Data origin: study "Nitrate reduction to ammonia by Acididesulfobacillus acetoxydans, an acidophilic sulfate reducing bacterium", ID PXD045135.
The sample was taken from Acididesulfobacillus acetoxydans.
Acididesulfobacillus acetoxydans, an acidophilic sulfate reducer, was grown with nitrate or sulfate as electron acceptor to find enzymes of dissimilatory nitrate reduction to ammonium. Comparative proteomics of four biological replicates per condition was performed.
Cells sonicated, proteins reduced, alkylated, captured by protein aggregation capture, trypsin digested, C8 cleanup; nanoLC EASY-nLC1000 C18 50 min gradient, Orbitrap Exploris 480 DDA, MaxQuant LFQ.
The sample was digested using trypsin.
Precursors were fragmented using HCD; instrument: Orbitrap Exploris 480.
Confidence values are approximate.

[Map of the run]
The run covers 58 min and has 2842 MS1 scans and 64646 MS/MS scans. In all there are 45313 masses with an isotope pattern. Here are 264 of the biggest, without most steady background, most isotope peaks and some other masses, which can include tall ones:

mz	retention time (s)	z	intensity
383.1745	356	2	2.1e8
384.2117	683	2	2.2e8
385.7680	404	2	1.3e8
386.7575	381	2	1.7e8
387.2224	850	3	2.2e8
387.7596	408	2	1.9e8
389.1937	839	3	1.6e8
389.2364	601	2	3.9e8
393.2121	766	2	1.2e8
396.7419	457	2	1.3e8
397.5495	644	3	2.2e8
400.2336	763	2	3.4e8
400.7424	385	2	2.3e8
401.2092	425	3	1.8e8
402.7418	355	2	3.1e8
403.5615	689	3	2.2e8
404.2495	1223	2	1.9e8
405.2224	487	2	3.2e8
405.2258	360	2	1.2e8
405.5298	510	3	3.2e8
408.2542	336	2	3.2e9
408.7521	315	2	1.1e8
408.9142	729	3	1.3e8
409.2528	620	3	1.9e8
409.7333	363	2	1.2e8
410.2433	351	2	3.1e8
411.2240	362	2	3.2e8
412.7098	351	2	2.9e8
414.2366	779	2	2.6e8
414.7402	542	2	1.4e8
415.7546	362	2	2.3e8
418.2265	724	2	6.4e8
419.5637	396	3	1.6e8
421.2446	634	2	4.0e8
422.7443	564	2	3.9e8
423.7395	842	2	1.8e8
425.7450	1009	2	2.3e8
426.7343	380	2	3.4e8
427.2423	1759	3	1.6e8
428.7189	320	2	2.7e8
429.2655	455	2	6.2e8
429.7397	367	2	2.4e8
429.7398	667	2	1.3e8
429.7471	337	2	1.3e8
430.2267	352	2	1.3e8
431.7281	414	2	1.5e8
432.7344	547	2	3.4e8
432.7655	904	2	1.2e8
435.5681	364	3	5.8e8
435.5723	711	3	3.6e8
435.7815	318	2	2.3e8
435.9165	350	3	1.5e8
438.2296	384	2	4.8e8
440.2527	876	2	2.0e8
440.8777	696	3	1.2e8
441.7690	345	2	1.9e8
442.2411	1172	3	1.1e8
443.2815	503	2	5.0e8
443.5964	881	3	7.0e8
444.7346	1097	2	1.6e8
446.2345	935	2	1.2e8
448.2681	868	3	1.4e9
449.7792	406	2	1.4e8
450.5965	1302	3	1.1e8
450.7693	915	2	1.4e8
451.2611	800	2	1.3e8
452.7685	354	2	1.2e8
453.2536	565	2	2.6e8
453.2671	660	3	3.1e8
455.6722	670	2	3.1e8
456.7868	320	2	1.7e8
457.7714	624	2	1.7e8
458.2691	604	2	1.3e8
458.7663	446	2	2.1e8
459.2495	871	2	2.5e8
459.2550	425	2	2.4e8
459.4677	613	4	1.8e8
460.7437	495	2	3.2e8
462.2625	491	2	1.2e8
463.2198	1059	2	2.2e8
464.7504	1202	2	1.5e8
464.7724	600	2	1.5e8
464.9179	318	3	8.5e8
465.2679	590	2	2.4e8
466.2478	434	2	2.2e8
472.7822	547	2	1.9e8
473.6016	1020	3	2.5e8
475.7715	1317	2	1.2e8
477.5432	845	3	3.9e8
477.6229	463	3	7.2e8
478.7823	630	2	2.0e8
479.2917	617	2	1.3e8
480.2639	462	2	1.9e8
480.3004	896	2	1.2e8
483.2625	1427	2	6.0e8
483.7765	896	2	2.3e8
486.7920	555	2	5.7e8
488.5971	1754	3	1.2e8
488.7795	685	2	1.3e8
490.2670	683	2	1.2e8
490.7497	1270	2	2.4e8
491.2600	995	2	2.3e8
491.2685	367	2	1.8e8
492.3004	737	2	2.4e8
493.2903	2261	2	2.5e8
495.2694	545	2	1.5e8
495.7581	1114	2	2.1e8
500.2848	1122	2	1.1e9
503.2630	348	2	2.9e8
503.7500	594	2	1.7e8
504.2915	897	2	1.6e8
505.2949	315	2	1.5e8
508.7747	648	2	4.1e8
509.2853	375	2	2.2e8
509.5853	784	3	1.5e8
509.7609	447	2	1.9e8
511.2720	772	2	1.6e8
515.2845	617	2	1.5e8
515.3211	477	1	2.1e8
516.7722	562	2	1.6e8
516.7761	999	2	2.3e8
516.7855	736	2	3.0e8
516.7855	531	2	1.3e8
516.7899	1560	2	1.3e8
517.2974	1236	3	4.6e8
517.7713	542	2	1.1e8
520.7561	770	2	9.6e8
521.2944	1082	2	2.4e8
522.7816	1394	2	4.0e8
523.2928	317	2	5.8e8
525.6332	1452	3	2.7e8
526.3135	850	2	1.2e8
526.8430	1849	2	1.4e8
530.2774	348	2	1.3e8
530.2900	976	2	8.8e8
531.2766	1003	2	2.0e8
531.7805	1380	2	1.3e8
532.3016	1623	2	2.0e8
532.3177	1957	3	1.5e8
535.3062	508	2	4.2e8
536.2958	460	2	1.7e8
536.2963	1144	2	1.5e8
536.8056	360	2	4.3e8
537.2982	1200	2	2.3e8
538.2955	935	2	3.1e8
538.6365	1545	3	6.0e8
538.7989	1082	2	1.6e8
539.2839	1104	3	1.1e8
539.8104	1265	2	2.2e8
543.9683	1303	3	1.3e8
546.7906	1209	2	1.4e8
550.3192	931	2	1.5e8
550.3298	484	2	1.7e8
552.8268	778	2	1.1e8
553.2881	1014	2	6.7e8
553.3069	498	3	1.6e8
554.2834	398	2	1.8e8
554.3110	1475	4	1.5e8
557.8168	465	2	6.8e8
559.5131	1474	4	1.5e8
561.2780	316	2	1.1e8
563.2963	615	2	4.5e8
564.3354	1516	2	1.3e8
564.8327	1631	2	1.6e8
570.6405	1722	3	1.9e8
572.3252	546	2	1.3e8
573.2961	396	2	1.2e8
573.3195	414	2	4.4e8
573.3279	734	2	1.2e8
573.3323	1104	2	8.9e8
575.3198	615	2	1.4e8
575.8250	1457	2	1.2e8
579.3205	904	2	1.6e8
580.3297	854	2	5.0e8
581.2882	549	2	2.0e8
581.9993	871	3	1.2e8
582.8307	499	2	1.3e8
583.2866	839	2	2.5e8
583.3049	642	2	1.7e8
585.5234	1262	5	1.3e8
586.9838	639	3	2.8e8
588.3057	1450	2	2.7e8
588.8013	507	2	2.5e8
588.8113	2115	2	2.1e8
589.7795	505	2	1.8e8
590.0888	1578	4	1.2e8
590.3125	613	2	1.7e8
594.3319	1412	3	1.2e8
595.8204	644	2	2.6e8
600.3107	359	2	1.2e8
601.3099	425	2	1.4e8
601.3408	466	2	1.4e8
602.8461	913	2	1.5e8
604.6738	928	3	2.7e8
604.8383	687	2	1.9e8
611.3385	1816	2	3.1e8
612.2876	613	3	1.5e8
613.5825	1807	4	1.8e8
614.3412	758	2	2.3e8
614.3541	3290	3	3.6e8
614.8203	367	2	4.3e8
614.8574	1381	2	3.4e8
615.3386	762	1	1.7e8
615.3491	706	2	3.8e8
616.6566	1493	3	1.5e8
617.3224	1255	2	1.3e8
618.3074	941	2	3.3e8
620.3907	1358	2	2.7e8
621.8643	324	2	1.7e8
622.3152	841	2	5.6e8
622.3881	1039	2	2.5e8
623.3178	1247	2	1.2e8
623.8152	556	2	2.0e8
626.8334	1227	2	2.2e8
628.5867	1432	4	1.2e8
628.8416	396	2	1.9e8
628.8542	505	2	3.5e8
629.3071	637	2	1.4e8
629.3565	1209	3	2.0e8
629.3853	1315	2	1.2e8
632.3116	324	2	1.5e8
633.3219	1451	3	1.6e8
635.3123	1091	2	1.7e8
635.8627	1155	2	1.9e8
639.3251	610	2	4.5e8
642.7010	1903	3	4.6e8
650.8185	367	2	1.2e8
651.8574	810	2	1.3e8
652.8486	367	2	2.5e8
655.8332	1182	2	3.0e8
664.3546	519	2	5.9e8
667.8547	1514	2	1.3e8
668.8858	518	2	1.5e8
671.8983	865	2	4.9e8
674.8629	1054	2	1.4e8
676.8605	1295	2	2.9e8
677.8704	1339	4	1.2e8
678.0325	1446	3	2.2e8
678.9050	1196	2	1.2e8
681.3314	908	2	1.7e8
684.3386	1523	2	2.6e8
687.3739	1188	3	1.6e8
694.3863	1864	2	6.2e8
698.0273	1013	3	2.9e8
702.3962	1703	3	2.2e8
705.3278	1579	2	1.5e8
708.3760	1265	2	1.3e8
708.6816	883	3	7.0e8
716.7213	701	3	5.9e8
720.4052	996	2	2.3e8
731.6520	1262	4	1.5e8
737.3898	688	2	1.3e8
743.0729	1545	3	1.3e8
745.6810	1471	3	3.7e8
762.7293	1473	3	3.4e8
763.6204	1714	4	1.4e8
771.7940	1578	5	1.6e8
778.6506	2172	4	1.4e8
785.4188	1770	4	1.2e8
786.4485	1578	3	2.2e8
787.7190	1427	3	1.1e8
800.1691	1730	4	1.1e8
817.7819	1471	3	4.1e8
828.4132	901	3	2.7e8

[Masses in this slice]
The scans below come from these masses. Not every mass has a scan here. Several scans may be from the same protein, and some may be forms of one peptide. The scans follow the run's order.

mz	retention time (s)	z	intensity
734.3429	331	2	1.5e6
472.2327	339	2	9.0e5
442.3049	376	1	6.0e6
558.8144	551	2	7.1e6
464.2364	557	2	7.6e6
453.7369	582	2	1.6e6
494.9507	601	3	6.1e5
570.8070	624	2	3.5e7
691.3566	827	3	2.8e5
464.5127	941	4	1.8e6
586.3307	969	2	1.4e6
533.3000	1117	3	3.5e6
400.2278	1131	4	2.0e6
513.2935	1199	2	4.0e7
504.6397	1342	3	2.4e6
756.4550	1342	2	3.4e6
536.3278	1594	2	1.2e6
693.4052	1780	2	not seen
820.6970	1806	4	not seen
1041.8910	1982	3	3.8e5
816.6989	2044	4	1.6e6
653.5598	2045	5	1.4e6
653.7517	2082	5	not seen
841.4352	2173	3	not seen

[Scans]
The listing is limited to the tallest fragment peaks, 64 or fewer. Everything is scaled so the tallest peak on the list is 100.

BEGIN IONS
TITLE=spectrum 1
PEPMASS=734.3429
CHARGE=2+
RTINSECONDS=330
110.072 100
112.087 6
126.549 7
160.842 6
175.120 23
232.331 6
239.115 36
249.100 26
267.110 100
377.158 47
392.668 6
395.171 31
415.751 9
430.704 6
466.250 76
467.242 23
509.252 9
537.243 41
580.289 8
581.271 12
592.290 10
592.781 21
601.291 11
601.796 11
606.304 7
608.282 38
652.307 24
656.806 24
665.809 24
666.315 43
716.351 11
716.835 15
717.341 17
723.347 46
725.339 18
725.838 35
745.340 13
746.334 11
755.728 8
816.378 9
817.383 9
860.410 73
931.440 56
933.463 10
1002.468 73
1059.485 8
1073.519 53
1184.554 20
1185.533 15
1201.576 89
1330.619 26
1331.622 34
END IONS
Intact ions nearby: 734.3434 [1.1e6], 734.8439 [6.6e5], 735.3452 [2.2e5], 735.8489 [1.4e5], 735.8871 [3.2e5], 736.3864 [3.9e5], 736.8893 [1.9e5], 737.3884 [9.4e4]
Top hit: HEQAAAHAADGYAR - near certain, 99%
Source protein: Acetolactate synthase (DEACI_2331, A0A8S0WP40)
Annotation:
immonium H: 110.072
b2+: 267.110
y12+: 1201.576
y4+: 466.250
y8+: 860.410
y10+: 1002.468
y9+: 931.440
y11+: 1073.519
b3-H2O+: 377.158
y7+: 723.347
b5+: 537.243
b6+: 608.282
a2+: 239.115
precursor-NH3++: 725.838
y13+ isotope: 1331.622
b3+: 395.171
y13+: 1330.619
b2-H2O+: 249.100
y13-H2O++: 656.806
y13++: 665.809
y6+: 652.307
y1+: 175.120
y12-NH3++: 592.781
y12-NH3+: 1184.554
precursor-H2O++: 725.339
a7+: 717.341
b7+: 745.340
y5+: 581.271
y12++ isotope: 601.796
y12++: 601.291
y12-H2O++: 592.290
a5+: 509.252
b8+ isotope: 817.383
b8+: 816.378
a6+: 580.289
y8++: 430.704
immonium R-NH3: 112.087

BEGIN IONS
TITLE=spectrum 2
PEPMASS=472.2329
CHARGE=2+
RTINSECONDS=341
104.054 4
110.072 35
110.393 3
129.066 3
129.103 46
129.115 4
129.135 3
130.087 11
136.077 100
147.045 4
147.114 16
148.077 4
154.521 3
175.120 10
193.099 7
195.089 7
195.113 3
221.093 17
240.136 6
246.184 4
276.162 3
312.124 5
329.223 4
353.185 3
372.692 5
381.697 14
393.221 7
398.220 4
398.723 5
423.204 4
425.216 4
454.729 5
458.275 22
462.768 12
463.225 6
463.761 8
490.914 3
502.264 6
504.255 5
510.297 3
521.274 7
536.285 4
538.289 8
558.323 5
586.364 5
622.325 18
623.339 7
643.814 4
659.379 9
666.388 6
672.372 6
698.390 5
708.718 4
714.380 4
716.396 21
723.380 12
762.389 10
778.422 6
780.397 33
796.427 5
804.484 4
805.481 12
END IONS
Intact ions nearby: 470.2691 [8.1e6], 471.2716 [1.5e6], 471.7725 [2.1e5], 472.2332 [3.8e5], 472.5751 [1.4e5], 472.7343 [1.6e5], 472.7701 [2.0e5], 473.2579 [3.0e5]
Top hit: YGTTQM(+15.99)VK - near certain, 99%
Source protein: Aldehyde ferredoxin oxidoreductase (DEACI_2789, A0A8S0W5Q3)
Annotation:
immonium Y: 136.077
y1-H2O+: 129.103
y7+: 780.397
y7-CH4SO+: 716.396
y5+: 622.325
b2+: 221.093
y1+: 147.114
y7-H2O++: 381.697
y6+: 723.380
y1-NH3+: 130.087
y7-H2O+: 762.389
y6-CH4SO+: 659.379
y4+: 521.274
y3+: 393.221
a2+: 193.099
precursor-H2O++: 463.225
y4-NH3+: 504.255
y3-CH4SO+: 329.223
y2+: 246.184
immonium M: 104.054
y6-H2O++: 353.185

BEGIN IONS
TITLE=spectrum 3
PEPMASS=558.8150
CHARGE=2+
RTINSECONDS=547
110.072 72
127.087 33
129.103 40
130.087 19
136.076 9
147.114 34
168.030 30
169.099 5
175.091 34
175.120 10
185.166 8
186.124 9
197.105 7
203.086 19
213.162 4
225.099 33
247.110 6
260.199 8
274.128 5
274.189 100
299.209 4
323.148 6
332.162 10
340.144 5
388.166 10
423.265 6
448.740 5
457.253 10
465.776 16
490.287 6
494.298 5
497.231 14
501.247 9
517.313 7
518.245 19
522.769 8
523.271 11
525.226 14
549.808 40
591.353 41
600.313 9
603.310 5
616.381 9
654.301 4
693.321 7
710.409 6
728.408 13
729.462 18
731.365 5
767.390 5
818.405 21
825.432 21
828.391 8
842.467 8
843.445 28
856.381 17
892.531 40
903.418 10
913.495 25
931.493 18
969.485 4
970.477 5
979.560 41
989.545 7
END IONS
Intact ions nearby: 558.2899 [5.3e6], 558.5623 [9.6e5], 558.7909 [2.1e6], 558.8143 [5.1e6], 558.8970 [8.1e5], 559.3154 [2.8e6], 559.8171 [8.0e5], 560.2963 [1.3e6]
Top hit: HSYLVKDVR - near certain, 99%
Source protein: Acetolactate synthase (DEACI_2331, A0A8S0WP40)
Annotation:
y2+: 274.189
immonium H: 110.072
y8+: 979.560
y7+: 892.531
precursor-H2O++: 549.808
b2+: 225.099
b7+: 843.445
b7-H2O+: 825.432
y6+: 729.462
b6+: 728.408
b3+: 388.166
y1+: 175.120
b5+: 600.313
immonium Y: 136.076
b4+: 501.247
y5+: 616.381
int. LV-CO: 185.166
a2+: 197.105
y4+: 517.313
y8++: 490.287
b6-H2O+: 710.409
int. LV: 213.162
Likely also present: AMANHPAYLK, 2+, precursor 558.29. Ions: y1+ 147.114, b2+ 203.086, y2+ 260.199, y3+ 423.265, y4+ 494.298, b5+ 525.226, y5+ 591.353, b7+ 693.321, b8+ 856.381, y8+ 913.495

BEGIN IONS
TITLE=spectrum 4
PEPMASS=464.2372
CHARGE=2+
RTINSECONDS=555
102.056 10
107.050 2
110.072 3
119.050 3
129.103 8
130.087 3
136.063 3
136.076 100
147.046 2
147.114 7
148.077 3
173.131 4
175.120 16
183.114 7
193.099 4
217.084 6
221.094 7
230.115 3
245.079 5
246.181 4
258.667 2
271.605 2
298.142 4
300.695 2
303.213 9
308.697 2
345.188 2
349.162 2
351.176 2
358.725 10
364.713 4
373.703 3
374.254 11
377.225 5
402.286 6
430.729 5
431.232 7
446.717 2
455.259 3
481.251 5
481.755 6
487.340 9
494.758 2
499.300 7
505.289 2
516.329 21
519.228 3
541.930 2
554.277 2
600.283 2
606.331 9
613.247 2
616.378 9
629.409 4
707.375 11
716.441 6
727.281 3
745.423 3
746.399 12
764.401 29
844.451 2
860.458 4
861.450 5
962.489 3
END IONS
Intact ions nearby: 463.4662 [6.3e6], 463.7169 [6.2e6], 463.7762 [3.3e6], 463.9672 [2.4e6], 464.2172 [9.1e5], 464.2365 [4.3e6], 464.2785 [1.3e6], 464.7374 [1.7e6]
Relative to scan 2, this peptide measures about 15.99 Da lighter. Recurring here: that scan's b2+, y1+ and y2+. Shifted by that mass: scan 2's y3+ to 377.225, y4+ to 505.289, y5+ to 606.331, y6+ to 707.375, y7+ to 764.401.
Top hit: YGTTQMVK - near certain, 99%
Source protein: Aldehyde ferredoxin oxidoreductase (DEACI_2789, A0A8S0W5Q3)
Annotation:
immonium Y: 136.076
y7+: 764.401
y7-H2O+: 746.399
y6+: 707.375
y5+: 606.331
y1-H2O+: 129.103
b2+: 221.094
y1+: 147.114
y3+: 377.225
a2+: 193.099
y2+: 246.181
y1-NH3+: 130.087
y7-H2O++: 373.703
int. TQ: 230.115
y4+: 505.289
y6-H2O++: 345.188
Likely also present: M(+15.99)QHEANYTDEELAKR, 4+, precursor 463.47. Ions: y1+ 175.120, y2+ 303.213, y3+ 374.254, y4+ 487.340, b5+ 613.247, y5+ 616.378, y6+ 745.423, y7+ 860.458

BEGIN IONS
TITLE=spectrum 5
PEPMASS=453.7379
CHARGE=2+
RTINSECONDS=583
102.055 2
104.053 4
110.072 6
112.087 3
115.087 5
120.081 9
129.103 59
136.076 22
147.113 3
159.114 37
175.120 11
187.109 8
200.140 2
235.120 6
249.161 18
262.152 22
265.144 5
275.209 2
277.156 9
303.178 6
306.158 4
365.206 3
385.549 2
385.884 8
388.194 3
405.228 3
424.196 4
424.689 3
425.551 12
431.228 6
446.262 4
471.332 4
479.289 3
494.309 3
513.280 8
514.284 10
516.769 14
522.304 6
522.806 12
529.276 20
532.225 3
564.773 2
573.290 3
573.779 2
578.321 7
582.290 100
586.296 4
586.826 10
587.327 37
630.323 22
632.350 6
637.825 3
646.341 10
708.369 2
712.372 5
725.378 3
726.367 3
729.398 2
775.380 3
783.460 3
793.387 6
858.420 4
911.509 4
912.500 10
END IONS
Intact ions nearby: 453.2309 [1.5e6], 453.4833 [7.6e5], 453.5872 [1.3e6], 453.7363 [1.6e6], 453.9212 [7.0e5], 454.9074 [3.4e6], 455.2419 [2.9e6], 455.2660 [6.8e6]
Top hit: LYTPEQR - near certain, 99%
Source protein: Bacterial sugar transferase (DEACI_0247, A0A8S0WVI6)
Annotation:
y5+: 630.323
immonium Y: 136.076
y4+: 529.276
a2+: 249.161
y1+: 175.120
b2+: 277.156
y2+: 303.178
y6+: 793.387
y4++: 265.144
b5-H2O+: 586.296
immonium R-NH3: 112.087
y6-H2O++: 388.194
y6-H2O+: 775.380
immonium E: 102.055

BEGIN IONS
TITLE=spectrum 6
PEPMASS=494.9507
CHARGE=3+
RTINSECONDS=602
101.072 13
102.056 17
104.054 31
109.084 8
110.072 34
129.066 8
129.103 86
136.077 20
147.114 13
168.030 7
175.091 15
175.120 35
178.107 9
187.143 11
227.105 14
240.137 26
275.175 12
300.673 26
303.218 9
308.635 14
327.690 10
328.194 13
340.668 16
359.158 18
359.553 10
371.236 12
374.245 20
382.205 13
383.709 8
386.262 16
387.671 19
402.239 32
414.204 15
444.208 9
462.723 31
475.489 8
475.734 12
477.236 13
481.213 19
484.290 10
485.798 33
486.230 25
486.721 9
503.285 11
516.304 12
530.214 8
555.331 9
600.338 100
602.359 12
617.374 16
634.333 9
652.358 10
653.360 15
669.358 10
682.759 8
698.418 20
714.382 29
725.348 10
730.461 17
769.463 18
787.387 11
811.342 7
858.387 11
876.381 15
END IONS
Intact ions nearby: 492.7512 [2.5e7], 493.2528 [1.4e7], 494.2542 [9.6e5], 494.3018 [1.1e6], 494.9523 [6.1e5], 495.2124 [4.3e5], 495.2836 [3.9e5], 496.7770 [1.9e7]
Top hit: LTKGLGAGANPEVGAK - very likely, 90%
Source protein: Cell division protein FtsZ (ftsZ, A0A8S0WHS3)
Annotation:
y6+: 600.338
y1-H2O+: 129.103
y7+: 714.382
y6++: 300.673
b8+: 698.418
y4+: 374.245
b9+: 769.463
immonium E: 102.056
y1+: 147.114
y11-NH3++: 477.236
y3+: 275.175
a2+: 187.143
y5+: 503.285

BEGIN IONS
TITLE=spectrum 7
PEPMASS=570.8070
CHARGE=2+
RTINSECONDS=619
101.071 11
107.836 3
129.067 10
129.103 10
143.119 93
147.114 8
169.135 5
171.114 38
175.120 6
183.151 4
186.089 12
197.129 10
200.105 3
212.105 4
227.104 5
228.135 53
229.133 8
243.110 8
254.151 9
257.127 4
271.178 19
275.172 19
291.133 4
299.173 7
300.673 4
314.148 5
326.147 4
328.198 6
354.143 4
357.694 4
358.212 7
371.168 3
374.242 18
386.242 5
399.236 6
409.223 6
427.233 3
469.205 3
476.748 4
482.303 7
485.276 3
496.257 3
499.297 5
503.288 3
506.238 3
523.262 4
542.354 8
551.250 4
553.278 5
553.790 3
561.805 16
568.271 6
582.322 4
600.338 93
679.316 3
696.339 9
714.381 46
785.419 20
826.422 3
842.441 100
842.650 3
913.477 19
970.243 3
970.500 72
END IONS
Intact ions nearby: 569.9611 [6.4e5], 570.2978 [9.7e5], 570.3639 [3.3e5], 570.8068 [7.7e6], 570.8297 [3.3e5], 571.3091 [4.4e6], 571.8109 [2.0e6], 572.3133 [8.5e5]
Against scan 6, the neutral mass is about 342.23 Da lighter. The peaks in common include that scan's y1+, y3+, y4+, y5+, y6+, y6++ and y7+. Moved by the same mass: scan 6's b9+ to 427.233 (b6+ here).
Top hit: GLGAGANPEVGAK - near certain, 99%
Source protein: Cell division protein FtsZ (ftsZ, A0A8S0WHS3)
Annotation:
y9+: 842.441
y6+: 600.338
a2+: 143.119
y11+: 970.500
b3+: 228.135
y7+: 714.381
b2+: 171.114
y8+: 785.419
y10+: 913.477
y3+: 275.172
a4+: 271.178
y4+: 374.242
precursor-H2O++: 561.805
int. AN: 186.089
int. GA-CO: 101.071
y1-H2O+: 129.103
int. GA: 129.067
y1+: 147.114
int. GAN: 243.110
b4+: 299.173
b6-H2O+: 409.223
a6+: 399.236
int. AGAN: 314.148
int. PE: 227.104
int. GAGA: 257.127
y7++: 357.694
int. NP: 212.105
y11-H2O++: 476.748
b7-H2O+: 523.262
y6++: 300.673
y6-H2O+: 582.322
int. AGA: 200.105
y5+: 503.288
b6+: 427.233
y5-H2O+: 485.276

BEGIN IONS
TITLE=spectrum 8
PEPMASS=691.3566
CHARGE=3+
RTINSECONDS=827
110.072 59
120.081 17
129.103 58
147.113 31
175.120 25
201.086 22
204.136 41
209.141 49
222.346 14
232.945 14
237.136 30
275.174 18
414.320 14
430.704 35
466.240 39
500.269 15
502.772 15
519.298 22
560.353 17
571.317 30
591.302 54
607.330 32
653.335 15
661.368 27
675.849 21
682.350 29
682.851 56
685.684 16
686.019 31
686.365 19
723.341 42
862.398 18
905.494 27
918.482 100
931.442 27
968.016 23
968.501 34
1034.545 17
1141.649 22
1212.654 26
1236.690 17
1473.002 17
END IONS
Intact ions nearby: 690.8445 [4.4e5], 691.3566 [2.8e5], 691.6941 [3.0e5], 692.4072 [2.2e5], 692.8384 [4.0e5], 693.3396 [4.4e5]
Compared with scan 1, this peptide measures about 604.38 Da heavier. Shared peaks include that scan's y1+, y4+, y7+, y8++ and y9+. Moved by the same mass, divided by the ion's charge: that scan's b6+ to 1212.654 (b11+ here), y13++ to 968.016 (y18++ here).
Top hit: HVLVRHEQAAAHAADGYAR - very likely, 90%
Source protein: Acetolactate synthase (DEACI_2331, A0A8S0WP40)
Annotation:
y17++: 918.482
immonium H: 110.072
a2+: 209.141
y7+: 723.341
y4+: 466.240
y8++: 430.704
precursor-NH3+++ isotope: 686.019
b2+: 237.136
b10++: 571.317
y9+: 931.442
b11+: 1212.654
y1+: 175.120
y18++: 968.016
precursor-NH3+++: 685.684
b8++: 500.269

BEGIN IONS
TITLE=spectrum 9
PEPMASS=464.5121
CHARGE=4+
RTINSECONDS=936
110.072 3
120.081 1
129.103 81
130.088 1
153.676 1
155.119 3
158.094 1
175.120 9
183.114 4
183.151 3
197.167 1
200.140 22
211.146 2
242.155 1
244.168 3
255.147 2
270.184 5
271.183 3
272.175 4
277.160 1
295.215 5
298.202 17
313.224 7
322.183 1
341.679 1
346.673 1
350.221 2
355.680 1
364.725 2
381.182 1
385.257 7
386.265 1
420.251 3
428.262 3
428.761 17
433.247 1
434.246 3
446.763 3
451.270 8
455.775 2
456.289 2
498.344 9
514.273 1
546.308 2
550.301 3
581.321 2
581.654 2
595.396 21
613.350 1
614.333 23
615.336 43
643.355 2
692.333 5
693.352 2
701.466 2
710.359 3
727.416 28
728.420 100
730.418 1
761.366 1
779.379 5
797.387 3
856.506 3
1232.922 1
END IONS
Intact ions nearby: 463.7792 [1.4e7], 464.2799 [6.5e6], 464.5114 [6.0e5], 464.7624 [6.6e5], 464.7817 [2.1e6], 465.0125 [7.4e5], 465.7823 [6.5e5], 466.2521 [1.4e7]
Top hit: LFREPINEGANRITPK - very likely, 90%
Source protein: Aldehyde ferredoxin oxidoreductase (DEACI_2789, A0A8S0W5Q3)
Annotation:
y1-H2O+: 129.103
y8++: 428.761
y8+: 856.506
y10++: 550.301
y2+: 244.168
b4+: 546.308
y6++: 364.725
y15+++ isotope: 581.654
b5+: 643.355
y15+++: 581.321
y1-NH3+: 130.088
b5++: 322.183
immonium F: 120.081
Likely also present: LVHSGDTSPLLPR, 3+, precursor 464.60. Ions: y1+ 175.120, y2+ 272.175, b3+ 350.221, y3+ 385.257, y4+ 498.344, y5+ 595.396, b8+ 797.387

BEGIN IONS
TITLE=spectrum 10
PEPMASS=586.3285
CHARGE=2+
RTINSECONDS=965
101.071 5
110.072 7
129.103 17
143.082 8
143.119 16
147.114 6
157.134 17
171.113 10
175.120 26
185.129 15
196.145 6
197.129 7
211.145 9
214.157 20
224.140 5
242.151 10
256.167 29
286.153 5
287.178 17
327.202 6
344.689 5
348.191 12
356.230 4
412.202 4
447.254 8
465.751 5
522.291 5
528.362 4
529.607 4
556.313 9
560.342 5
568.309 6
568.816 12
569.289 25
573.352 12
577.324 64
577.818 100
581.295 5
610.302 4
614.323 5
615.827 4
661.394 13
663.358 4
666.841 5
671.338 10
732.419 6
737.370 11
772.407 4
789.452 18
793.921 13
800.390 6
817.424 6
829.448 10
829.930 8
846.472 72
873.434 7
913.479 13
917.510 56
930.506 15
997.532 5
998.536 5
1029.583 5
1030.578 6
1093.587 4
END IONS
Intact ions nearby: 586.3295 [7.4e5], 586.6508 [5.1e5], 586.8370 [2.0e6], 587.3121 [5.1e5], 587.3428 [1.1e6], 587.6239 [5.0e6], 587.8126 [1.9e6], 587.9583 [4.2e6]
Top hit: QILEDIRER - near certain, 99%
Source protein: Acetolactate synthase (DEACI_2331, A0A8S0WP40)
Annotation:
precursor-NH3++: 577.818
precursor-H2O++: 577.324
y1+: 175.120
a2+: 214.157
y4++: 287.178
y7+: 930.506
y7-NH3+: 913.479
y4+: 573.352
b2+: 242.151
y5-NH3+: 671.338
y4-NH3+: 556.313
y6-NH3+: 800.390
y6+: 817.424
b5-H2O+: 581.295
y7++: 465.751
a1+: 101.071
b2-H2O+: 224.140
y8++: 522.291
b8+ isotope: 998.536
y5++: 344.689
b8+: 997.532
y2-H2O+: 286.153
Likely also present: AALAGGATLVSGGK, 2+, precursor 586.84. Ions: b2+ 143.082, y1+ 147.114, b3+ 256.167, b4+ 327.202, y4+ 348.191, y6+ 560.342, y7+ 661.394, y9+ 789.452, y10+ 846.472, y11+ 917.510

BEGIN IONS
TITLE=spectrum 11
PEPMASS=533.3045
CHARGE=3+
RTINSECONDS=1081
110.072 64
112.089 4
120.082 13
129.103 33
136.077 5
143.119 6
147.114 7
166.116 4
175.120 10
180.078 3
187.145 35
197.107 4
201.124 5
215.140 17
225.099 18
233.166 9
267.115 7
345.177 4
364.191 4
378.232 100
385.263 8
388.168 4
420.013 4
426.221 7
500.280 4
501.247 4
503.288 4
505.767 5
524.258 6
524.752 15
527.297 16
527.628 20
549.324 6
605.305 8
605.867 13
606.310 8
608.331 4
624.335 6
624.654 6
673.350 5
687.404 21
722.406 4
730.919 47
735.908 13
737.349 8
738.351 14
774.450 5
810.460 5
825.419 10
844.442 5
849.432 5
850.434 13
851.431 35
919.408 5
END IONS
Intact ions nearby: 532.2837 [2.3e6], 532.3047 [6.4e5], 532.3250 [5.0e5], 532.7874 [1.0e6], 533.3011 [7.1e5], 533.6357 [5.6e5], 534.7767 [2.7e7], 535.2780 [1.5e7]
Relative to scan 3, this peptide measures about 481.28 Da heavier. Shared peaks include that scan's b2+, b3+, b4+ and y1+. Shifted by that mass, divided by the ion's charge: that scan's y8++ to 730.919 (y12++ here).
Top hit: HSYLVKDVRDIPR - near certain, 99%
Source protein: Acetolactate synthase (DEACI_2331, A0A8S0WP40)
Annotation:
y6++: 378.232
immonium H: 110.072
y12++: 730.919
y11++: 687.404
precursor-NH3+++: 527.628
b2+: 225.099
precursor-H2O+++: 527.297
y10++: 605.867
b7-H2O+: 825.419
y1+: 175.120
y3+: 385.263
y9++: 549.324
immonium Y: 136.077
y12-NH3++: 722.406
a2+: 197.107
b3+: 388.168
b4+: 501.247
y4+: 500.280
int. SYL: 364.191
immonium R-NH3: 112.089

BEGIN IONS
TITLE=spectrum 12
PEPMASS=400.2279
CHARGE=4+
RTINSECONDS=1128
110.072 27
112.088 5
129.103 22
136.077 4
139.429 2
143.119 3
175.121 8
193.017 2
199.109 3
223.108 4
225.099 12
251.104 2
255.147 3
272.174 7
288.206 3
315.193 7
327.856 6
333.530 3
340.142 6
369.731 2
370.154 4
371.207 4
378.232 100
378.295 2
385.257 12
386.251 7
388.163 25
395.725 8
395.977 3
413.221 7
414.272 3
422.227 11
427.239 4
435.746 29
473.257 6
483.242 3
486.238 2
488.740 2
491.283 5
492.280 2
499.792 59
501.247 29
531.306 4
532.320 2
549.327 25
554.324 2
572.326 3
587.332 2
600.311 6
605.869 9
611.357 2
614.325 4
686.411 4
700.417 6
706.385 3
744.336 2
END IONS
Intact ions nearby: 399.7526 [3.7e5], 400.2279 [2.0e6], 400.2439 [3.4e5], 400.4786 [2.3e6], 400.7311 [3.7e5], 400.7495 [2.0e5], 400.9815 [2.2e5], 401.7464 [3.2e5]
The same neutral mass as scan 11, in a different charge state. The peaks in common include that scan's b2+, b3+, b4+, y1+, y3+, y6++, y9++ and y10++.
Top hit: HSYLVKDVRDIPR - near certain, 99%
Source protein: Acetolactate synthase (DEACI_2331, A0A8S0WP40)
Annotation:
y6++: 378.232
y8++: 499.792
y7++: 435.746
b4+: 501.247
immonium H: 110.072
y9++: 549.327
b3+: 388.163
b2+: 225.099
y3+: 385.257
b7++: 422.227
y10++: 605.869
precursor-H2O++++: 395.725
y1+: 175.121
b7-H2O++: 413.221
y2+: 272.174
b5+: 600.311
y8-NH3++: 491.283
immonium R-NH3: 112.088
int. SY-CO: 223.108
int. DVR: 371.207
b3-H2O+: 370.154
immonium Y: 136.077
precursor-H2O++++ isotope: 395.977
y8+++: 333.530
y2-NH3+: 255.147
int. SY: 251.104

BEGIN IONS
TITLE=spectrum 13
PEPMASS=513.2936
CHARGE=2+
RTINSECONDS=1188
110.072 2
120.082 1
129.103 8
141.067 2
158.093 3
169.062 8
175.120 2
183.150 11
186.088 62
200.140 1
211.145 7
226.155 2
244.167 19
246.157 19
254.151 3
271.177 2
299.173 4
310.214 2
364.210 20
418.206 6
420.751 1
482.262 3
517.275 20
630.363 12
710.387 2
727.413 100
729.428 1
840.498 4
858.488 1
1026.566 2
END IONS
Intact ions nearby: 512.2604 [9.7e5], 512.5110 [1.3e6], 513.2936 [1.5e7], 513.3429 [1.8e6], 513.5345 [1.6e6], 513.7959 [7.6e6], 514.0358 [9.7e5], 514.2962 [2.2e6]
Top hit: ANIPIVGDAR - near certain, 99%
Source protein: Acetolactate synthase (DEACI_2331, A0A8S0WP40)
Annotation:
y7+: 727.413
b2+: 186.088
y5+: 517.275
y7++: 364.210
y2+: 246.157
y6+: 630.363
int. IP-CO: 183.150
b2-NH3+: 169.062
int. IP: 211.145
y4+: 418.206
b3+: 299.173
y8+: 840.498
a2+: 158.093
int. PIVGD: 482.262
y7-NH3+: 710.387
y1+: 175.120
a3+: 271.177
int. PIV: 310.214
y8++: 420.751

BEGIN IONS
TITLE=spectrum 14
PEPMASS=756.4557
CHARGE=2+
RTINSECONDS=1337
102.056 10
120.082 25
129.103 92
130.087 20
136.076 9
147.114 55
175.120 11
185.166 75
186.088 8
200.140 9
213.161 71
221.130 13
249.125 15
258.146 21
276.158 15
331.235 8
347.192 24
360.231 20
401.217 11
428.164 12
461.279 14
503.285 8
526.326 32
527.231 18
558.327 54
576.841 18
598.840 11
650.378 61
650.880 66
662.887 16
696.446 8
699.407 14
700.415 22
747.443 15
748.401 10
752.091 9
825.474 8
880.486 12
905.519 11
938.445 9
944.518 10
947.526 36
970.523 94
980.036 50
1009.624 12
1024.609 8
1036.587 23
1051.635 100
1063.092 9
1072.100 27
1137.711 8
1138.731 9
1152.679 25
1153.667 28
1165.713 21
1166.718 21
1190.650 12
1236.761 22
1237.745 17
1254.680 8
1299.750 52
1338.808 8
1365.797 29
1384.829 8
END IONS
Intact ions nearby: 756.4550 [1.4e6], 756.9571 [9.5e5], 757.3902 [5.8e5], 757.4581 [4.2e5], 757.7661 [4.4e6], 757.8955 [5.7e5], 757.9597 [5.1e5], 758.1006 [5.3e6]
Top hit: LVFTPVRPVGVAEK - near certain, 99%
Source protein: 4Fe-4S ferredoxin-type, iron-sulphur binding domain protein (DEACI_1723, A0A8S0X0I1)
Annotation:
y10+: 1051.635
y1-H2O+: 129.103
a2+: 185.166
b2+: 213.161
y12++ isotope: 650.880
y12++: 650.378
y1+: 147.114
b5+: 558.327
y12+: 1299.750
b13+: 1365.797
immonium F: 120.082
y11+: 1152.679
y3+: 347.192
b12+: 1236.761
y2-H2O+: 258.146
b11+ isotope: 1166.718
b11+: 1165.713
y1-NH3+: 130.087
b3+: 360.231
y11++: 576.841
precursor-H2O++: 747.443
int. FT: 249.125
y2+: 276.158
y7+: 699.407
b4+: 461.279
int. FT-CO: 221.130
b9+: 1009.624
immonium E: 102.056
y5+: 503.285

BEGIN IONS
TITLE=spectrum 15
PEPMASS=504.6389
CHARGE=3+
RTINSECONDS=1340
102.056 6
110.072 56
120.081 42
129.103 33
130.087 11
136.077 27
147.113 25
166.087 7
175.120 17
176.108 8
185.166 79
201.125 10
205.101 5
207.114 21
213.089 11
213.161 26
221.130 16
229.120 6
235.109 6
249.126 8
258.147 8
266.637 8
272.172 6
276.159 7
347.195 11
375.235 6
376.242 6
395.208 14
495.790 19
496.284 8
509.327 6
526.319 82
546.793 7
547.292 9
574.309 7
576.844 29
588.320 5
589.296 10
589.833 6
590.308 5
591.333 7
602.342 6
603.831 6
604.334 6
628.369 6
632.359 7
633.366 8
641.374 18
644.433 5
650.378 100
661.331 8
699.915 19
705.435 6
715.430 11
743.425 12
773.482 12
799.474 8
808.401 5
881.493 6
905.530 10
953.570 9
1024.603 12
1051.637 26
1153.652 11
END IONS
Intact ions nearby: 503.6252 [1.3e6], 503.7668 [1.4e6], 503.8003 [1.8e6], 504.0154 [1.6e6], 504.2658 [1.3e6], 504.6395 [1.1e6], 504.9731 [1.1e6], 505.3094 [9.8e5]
The same neutral mass as scan 14, in a different charge state and at about the same time. The peaks in common include that scan's b2+, y1+, y2+, y3+, y10+, y11++ and y12++.
Top hit: LVFTPVRPVGVAEK - near certain, 99%
Source protein: 4Fe-4S ferredoxin-type, iron-sulphur binding domain protein (DEACI_1723, A0A8S0X0I1)
Annotation:
y12++: 650.378
y10++: 526.319
a2+: 185.166
immonium F: 120.081
y1-H2O+: 129.103
y11++: 576.844
y10+: 1051.637
b2+: 213.161
y1+: 147.113
y13++: 699.915
y12-H2O++: 641.374
int. FT-CO: 221.130
y3+: 347.195
y1-NH3+: 130.087
int. FT: 249.126
y2-H2O+: 258.147
y2+: 276.159
immonium E: 102.056

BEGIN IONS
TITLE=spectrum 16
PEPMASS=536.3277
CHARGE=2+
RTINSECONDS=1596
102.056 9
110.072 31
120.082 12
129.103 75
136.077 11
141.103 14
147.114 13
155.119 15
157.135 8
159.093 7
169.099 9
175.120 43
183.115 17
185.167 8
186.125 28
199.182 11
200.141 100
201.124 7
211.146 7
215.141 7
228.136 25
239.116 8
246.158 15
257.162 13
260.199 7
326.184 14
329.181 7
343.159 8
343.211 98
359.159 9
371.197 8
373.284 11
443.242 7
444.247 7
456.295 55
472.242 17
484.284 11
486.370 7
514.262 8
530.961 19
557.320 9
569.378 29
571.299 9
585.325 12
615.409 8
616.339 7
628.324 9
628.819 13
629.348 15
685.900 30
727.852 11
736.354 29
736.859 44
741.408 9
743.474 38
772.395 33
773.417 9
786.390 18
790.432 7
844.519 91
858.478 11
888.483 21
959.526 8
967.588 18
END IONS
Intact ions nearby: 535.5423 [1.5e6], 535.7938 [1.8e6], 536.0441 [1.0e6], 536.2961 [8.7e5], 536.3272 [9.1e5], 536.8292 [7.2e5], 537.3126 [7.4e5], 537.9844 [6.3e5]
Top hit: NLTGAEILLK - near certain, 99%
Source protein: Acetolactate synthase (DEACI_2331, A0A8S0WP40)
Annotation:
a2+: 200.141
y8+: 844.519
y1-H2O+: 129.103
y7+: 743.474
b2+: 228.136
y1+: 147.114
y3+: 373.284
int. TGAE: 359.159
immonium E: 102.056
y5+: 615.409
int. GAEI: 371.197
y4+: 486.370
y2+: 260.199
b3+: 329.181
Likely also present: GKAWKFGHDIDTDVIIPAR, 4+, precursor 535.54. Ions: y1+ 175.120, b2+ 186.125, y2+ 246.158, b3+ 257.162, y3+ 343.211, b4+ 443.242, y4+ 456.295, y5+ 569.378

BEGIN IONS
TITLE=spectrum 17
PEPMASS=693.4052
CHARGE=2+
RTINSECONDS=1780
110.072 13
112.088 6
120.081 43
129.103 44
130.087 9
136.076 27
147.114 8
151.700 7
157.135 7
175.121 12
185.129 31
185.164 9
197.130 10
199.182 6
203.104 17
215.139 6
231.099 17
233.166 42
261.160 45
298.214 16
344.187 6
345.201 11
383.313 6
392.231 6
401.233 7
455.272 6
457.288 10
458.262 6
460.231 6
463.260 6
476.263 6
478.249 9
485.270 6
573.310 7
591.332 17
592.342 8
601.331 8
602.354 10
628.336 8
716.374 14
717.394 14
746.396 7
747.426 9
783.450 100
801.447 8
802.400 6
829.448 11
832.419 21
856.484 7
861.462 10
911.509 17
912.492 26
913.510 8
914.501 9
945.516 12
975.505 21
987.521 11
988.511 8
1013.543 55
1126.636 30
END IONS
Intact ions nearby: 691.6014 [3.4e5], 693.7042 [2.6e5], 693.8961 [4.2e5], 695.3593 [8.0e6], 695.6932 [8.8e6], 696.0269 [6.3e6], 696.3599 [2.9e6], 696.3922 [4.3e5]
Top hit: IALLNNGVLGM(+15.99)VR - near certain, 99%
Source protein: Acetolactate synthase (DEACI_2331, A0A8S0WP40)
Annotation:
b2+: 185.129
y9+: 975.505
y9-CH4SO+: 911.509
y5+: 591.332
b3+: 298.214
y1+: 175.121
y8+: 861.462
y7+: 747.426
y4+: 478.249
y11++: 601.331
y12-NH3++: 628.336
a2+: 157.135
immonium R-NH3: 112.088

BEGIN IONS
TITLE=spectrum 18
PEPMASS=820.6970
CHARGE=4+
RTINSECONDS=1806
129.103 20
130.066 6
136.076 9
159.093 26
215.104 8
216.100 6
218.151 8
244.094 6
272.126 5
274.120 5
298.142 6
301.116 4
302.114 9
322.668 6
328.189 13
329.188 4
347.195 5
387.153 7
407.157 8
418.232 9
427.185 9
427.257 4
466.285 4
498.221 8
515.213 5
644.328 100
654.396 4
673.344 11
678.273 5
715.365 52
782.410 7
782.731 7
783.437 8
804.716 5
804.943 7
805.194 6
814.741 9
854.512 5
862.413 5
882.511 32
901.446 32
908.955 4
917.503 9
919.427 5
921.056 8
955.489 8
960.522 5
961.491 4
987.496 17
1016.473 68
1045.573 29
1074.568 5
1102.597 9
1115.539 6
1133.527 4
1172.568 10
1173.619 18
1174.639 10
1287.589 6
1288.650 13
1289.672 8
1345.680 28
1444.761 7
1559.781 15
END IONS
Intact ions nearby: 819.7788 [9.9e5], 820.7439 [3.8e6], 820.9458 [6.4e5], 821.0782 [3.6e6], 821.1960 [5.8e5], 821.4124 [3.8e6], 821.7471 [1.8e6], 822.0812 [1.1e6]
Top hit: SQSVKPPELVIKPVQNDM(+15.99)EVDIPEFLRR - toss-up, 60%
Source protein: Cell division protein FtsZ (ftsZ, A0A8S0WHS3), if the peptide is right
Annotation:
y8+: 1045.573
y16++: 987.496
y23+++: 917.503
y16-CH4SO++: 955.489
b2+: 216.100
Likely also present: VDLVAREVYGADGVDWAPEAEAK, 3+, precursor 820.74. Ions: b2+ 215.104, y2+ 218.151, b3+ 328.189, y3+ 347.195, y4+ 418.232, b4+ 427.257, y6+ 644.328, b6+ 654.396, y7+ 715.365, b7+ 783.437, y8+ 901.446, y9+ 1016.473, b10+ 1102.597, y10+ 1115.539, b11+ 1173.619, y12+ 1287.589, b12+ 1288.650, b13+ 1345.680

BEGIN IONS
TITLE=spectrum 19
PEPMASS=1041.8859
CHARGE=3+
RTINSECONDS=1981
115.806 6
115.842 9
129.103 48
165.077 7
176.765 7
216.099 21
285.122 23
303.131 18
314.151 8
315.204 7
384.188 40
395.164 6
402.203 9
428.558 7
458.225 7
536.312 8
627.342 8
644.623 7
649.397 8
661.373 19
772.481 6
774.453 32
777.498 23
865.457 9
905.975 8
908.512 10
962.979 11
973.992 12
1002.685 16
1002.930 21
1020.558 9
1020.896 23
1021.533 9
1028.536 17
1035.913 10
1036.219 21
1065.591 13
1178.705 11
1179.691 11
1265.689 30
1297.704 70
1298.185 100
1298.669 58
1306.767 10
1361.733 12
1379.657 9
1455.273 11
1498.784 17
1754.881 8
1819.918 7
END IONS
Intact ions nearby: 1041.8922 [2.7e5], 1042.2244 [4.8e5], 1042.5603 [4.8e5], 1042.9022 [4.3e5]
Top hit: SQSVKPPELVIKPVQNDM(+15.99)EVDIPEFLR - very likely, 90%
Source protein: Cell division protein FtsZ (ftsZ, A0A8S0WHS3)
Annotation:
y22++: 1297.704
b4-H2O+: 384.188
y6+: 774.453
y22-CH4SO++: 1265.689
b3-H2O+: 285.122
precursor-CH4SO+++ isotope: 1020.896
precursor-NH3+++: 1036.219
b2+: 216.099
y5+: 661.373
b3+: 303.131
b10+: 1065.591
y23++: 1361.733
b12+: 1306.767
precursor-CH4SO+++: 1020.558
y11+: 1379.657
b4+: 402.203
y17-NH3++: 1021.533
int. PPELVI: 649.397
b6+: 627.342
int. PPELV: 536.312
int. SVK: 315.204

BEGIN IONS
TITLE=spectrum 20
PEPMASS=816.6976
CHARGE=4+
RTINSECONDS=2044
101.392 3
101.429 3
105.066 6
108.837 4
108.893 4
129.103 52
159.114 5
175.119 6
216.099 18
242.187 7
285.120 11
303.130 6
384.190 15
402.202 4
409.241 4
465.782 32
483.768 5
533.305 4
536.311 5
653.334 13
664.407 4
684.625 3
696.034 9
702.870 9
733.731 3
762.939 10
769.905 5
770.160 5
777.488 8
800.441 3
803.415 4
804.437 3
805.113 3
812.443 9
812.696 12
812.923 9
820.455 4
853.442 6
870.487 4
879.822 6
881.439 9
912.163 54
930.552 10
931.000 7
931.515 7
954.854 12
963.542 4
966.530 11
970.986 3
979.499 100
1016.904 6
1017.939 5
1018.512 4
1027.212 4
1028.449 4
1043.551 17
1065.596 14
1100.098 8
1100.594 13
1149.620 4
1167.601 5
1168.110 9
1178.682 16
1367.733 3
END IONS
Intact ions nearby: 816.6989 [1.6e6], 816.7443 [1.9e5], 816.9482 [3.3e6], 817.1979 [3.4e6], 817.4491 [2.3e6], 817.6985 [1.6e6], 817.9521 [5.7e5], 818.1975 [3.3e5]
Relative to scan 19, this peptide measures about 140.13 Da heavier. Shared peaks include scan 19's b2+, b3+, b4+ and b10+.
Top hit: SQSVKPPELVIKPVQNDMEVDIPEFLRR - near certain, 99%
Source protein: Cell division protein FtsZ (ftsZ, A0A8S0WHS3)
Annotation:
y16++: 979.499
y23+++: 912.163
y7++: 465.782
b2+: 216.099
y17++: 1043.551
b11+: 1178.682
b4-H2O+: 384.190
b10+: 1065.596
y18++ isotope: 1100.594
y16+++: 653.334
precursor-NH3++++ isotope: 812.696
y24+++: 954.854
b9+: 966.530
b3-H2O+: 285.120
y7+: 930.552
y11++: 702.870
b21++ isotope: 1168.110
precursor-NH3++++: 812.443
y17+++: 696.034
y14++: 881.439
y18++: 1100.098
int. IK: 242.187
y22+++: 879.822
b3+: 303.130
y26+++: 1016.904
b8+: 853.442
y1+: 175.119
int. PPELV: 536.311
b9++: 483.768
b21++: 1167.601
y6++: 409.241
y19++: 1149.620
b10++: 533.305
b4+: 402.202
y16-NH3++: 970.986
y23++: 1367.733
y6-NH3+: 800.441
y20+++: 804.437
y18+++: 733.731

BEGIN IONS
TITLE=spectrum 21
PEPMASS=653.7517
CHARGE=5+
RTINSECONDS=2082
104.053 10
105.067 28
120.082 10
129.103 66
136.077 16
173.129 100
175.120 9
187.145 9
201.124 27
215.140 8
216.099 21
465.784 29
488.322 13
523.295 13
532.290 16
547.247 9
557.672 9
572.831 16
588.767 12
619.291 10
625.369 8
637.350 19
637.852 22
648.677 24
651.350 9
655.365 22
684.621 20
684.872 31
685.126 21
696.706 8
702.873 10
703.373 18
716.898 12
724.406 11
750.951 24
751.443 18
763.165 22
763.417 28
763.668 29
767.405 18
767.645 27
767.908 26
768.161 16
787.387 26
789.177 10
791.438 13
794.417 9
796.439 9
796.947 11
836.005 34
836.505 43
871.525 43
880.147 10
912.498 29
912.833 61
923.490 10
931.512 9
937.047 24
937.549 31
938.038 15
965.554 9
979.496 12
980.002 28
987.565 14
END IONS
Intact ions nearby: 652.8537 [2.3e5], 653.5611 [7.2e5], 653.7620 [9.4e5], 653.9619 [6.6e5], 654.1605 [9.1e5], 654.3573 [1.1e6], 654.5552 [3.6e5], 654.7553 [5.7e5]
Top hit: SQSVKPPELVIKPVQNDMEVDIPEFLRR at M+1 - long shot, 30%; else SQSVKPPELVIKPVQN(+0.98)DMEVDIPEFLRR - long shot, 30%; else SQSVKPPELVIKPVQ(+0.98)NDMEVDIPEFLRR - long shot, 20%
Source protein: Cell division protein FtsZ (ftsZ, A0A8S0WHS3)
Annotation, taking the likeliest candidate:
y7++: 465.784
y16++ isotope: 980.002
y10++ isotope: 637.852
b2+: 216.099
y10++: 637.350
y11++ isotope: 703.373
y9++: 572.831
y8++: 523.295
y16++: 979.496
b7+: 724.406
y11++: 702.873
immonium F: 120.082
immonium M: 104.053
y1+: 175.120

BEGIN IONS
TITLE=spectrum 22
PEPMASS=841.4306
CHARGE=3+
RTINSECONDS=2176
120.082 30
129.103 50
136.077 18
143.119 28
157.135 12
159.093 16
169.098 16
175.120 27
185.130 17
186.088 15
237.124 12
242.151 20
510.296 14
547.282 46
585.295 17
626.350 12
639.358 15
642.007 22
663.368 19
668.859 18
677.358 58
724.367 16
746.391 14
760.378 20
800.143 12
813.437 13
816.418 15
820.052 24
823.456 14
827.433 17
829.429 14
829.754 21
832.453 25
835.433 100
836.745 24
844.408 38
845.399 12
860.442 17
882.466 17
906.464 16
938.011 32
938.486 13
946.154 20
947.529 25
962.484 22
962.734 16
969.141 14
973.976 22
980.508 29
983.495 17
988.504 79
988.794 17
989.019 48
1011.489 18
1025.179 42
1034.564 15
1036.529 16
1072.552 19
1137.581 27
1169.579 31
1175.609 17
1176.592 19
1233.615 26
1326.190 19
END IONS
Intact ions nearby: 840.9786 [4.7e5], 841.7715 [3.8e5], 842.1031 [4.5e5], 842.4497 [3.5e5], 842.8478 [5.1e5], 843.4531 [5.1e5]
Relative to scan 10, the neutral mass is about 1350.63 Da heavier. Recurring here: that scan's b2+ and y1+. Moved by the same mass, divided by the ion's charge: scan 10's y4++ to 962.484 (y15++ here).
Top hit: QILEDIRERAEPPEIADWWR - very likely, 90%
Source protein: Acetolactate synthase (DEACI_2331, A0A8S0WP40)
Annotation:
precursor-H2O+++: 835.433
b17++: 988.504
b11++: 677.358
y3+: 547.282
y9+: 1169.579
b8-NH3+: 980.508
y1+: 175.120
y15++: 962.484
b2+: 242.151
b18-H2O++: 1072.552
b11-NH3++: 668.859
y16-NH3++: 1011.489
y9++: 585.295
immonium W: 159.093

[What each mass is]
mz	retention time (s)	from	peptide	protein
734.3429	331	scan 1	HEQAAAHAADGYAR	Acetolactate synthase (A0A8S0WP40)
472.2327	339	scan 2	YGTTQM(+15.99)VK	Aldehyde ferredoxin oxidoreductase (A0A8S0W5Q3)
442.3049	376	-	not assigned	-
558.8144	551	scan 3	HSYLVKDVR	Acetolactate synthase (A0A8S0WP40)
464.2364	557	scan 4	YGTTQMVK	Aldehyde ferredoxin oxidoreductase (A0A8S0W5Q3)
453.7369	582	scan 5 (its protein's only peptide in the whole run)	LYTPEQR	Bacterial sugar transferase (A0A8S0WVI6) (rests on one peptide)
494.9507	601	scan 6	LTKGLGAGANPEVGAK	ftsZ
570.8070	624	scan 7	GLGAGANPEVGAK	ftsZ
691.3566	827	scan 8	HVLVRHEQAAAHAADGYAR	Acetolactate synthase (A0A8S0WP40)
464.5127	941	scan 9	LFREPINEGANRITPK	Aldehyde ferredoxin oxidoreductase (A0A8S0W5Q3)
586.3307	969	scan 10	QILEDIRER	Acetolactate synthase (A0A8S0WP40)
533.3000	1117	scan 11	HSYLVKDVRDIPR	Acetolactate synthase (A0A8S0WP40)
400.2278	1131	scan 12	HSYLVKDVRDIPR	Acetolactate synthase (A0A8S0WP40)
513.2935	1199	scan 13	ANIPIVGDAR	Acetolactate synthase (A0A8S0WP40)
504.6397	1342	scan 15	LVFTPVRPVGVAEK	4Fe-4S ferredoxin-type, iron-sulphur binding domain protein (A0A8S0X0I1)
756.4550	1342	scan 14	LVFTPVRPVGVAEK	4Fe-4S ferredoxin-type, iron-sulphur binding domain protein (A0A8S0X0I1)
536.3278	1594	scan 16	NLTGAEILLK	Acetolactate synthase (A0A8S0WP40)
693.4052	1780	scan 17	IALLNNGVLGM(+15.99)VR	Acetolactate synthase (A0A8S0WP40)
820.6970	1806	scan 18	SQSVKPPELVIKPVQNDM(+15.99)EVDIPEFLRR (uncertain)	ftsZ, if the peptide is right
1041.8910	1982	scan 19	SQSVKPPELVIKPVQNDM(+15.99)EVDIPEFLR	ftsZ
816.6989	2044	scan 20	SQSVKPPELVIKPVQNDMEVDIPEFLRR	ftsZ
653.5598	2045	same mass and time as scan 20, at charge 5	SQSVKPPELVIKPVQNDMEVDIPEFLRR	ftsZ
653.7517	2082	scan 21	SQSVKPPELVIKPVQNDMEVDIPEFLRR at M+1 (modification uncertain)	ftsZ
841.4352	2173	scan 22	QILEDIRERAEPPEIADWWR	Acetolactate synthase (A0A8S0WP40)

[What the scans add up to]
- Scans 1, 3, 8, 10, 11, 12, 13, 16, 17 and 22: 9 peptides of Acetolactate synthase (DEACI_2331, A0A8S0WP40). These scans cover residues 17-26, 58-76, 141-153, 327-356 and 472-484 of its 568 residues.
- Scans 2, 4 and 9: 2 peptides of Aldehyde ferredoxin oxidoreductase (DEACI_2789, A0A8S0W5Q3). These scans cover residues 257-264 and 563-578 of its 612 residues.
- Scans 6, 7, 19, 20 and 21: 4 peptides of Cell division protein FtsZ (ftsZ, A0A8S0WHS3). These scans cover residues 65-80 and 320-347 of its 349 residues. Scan 18 may belong here too.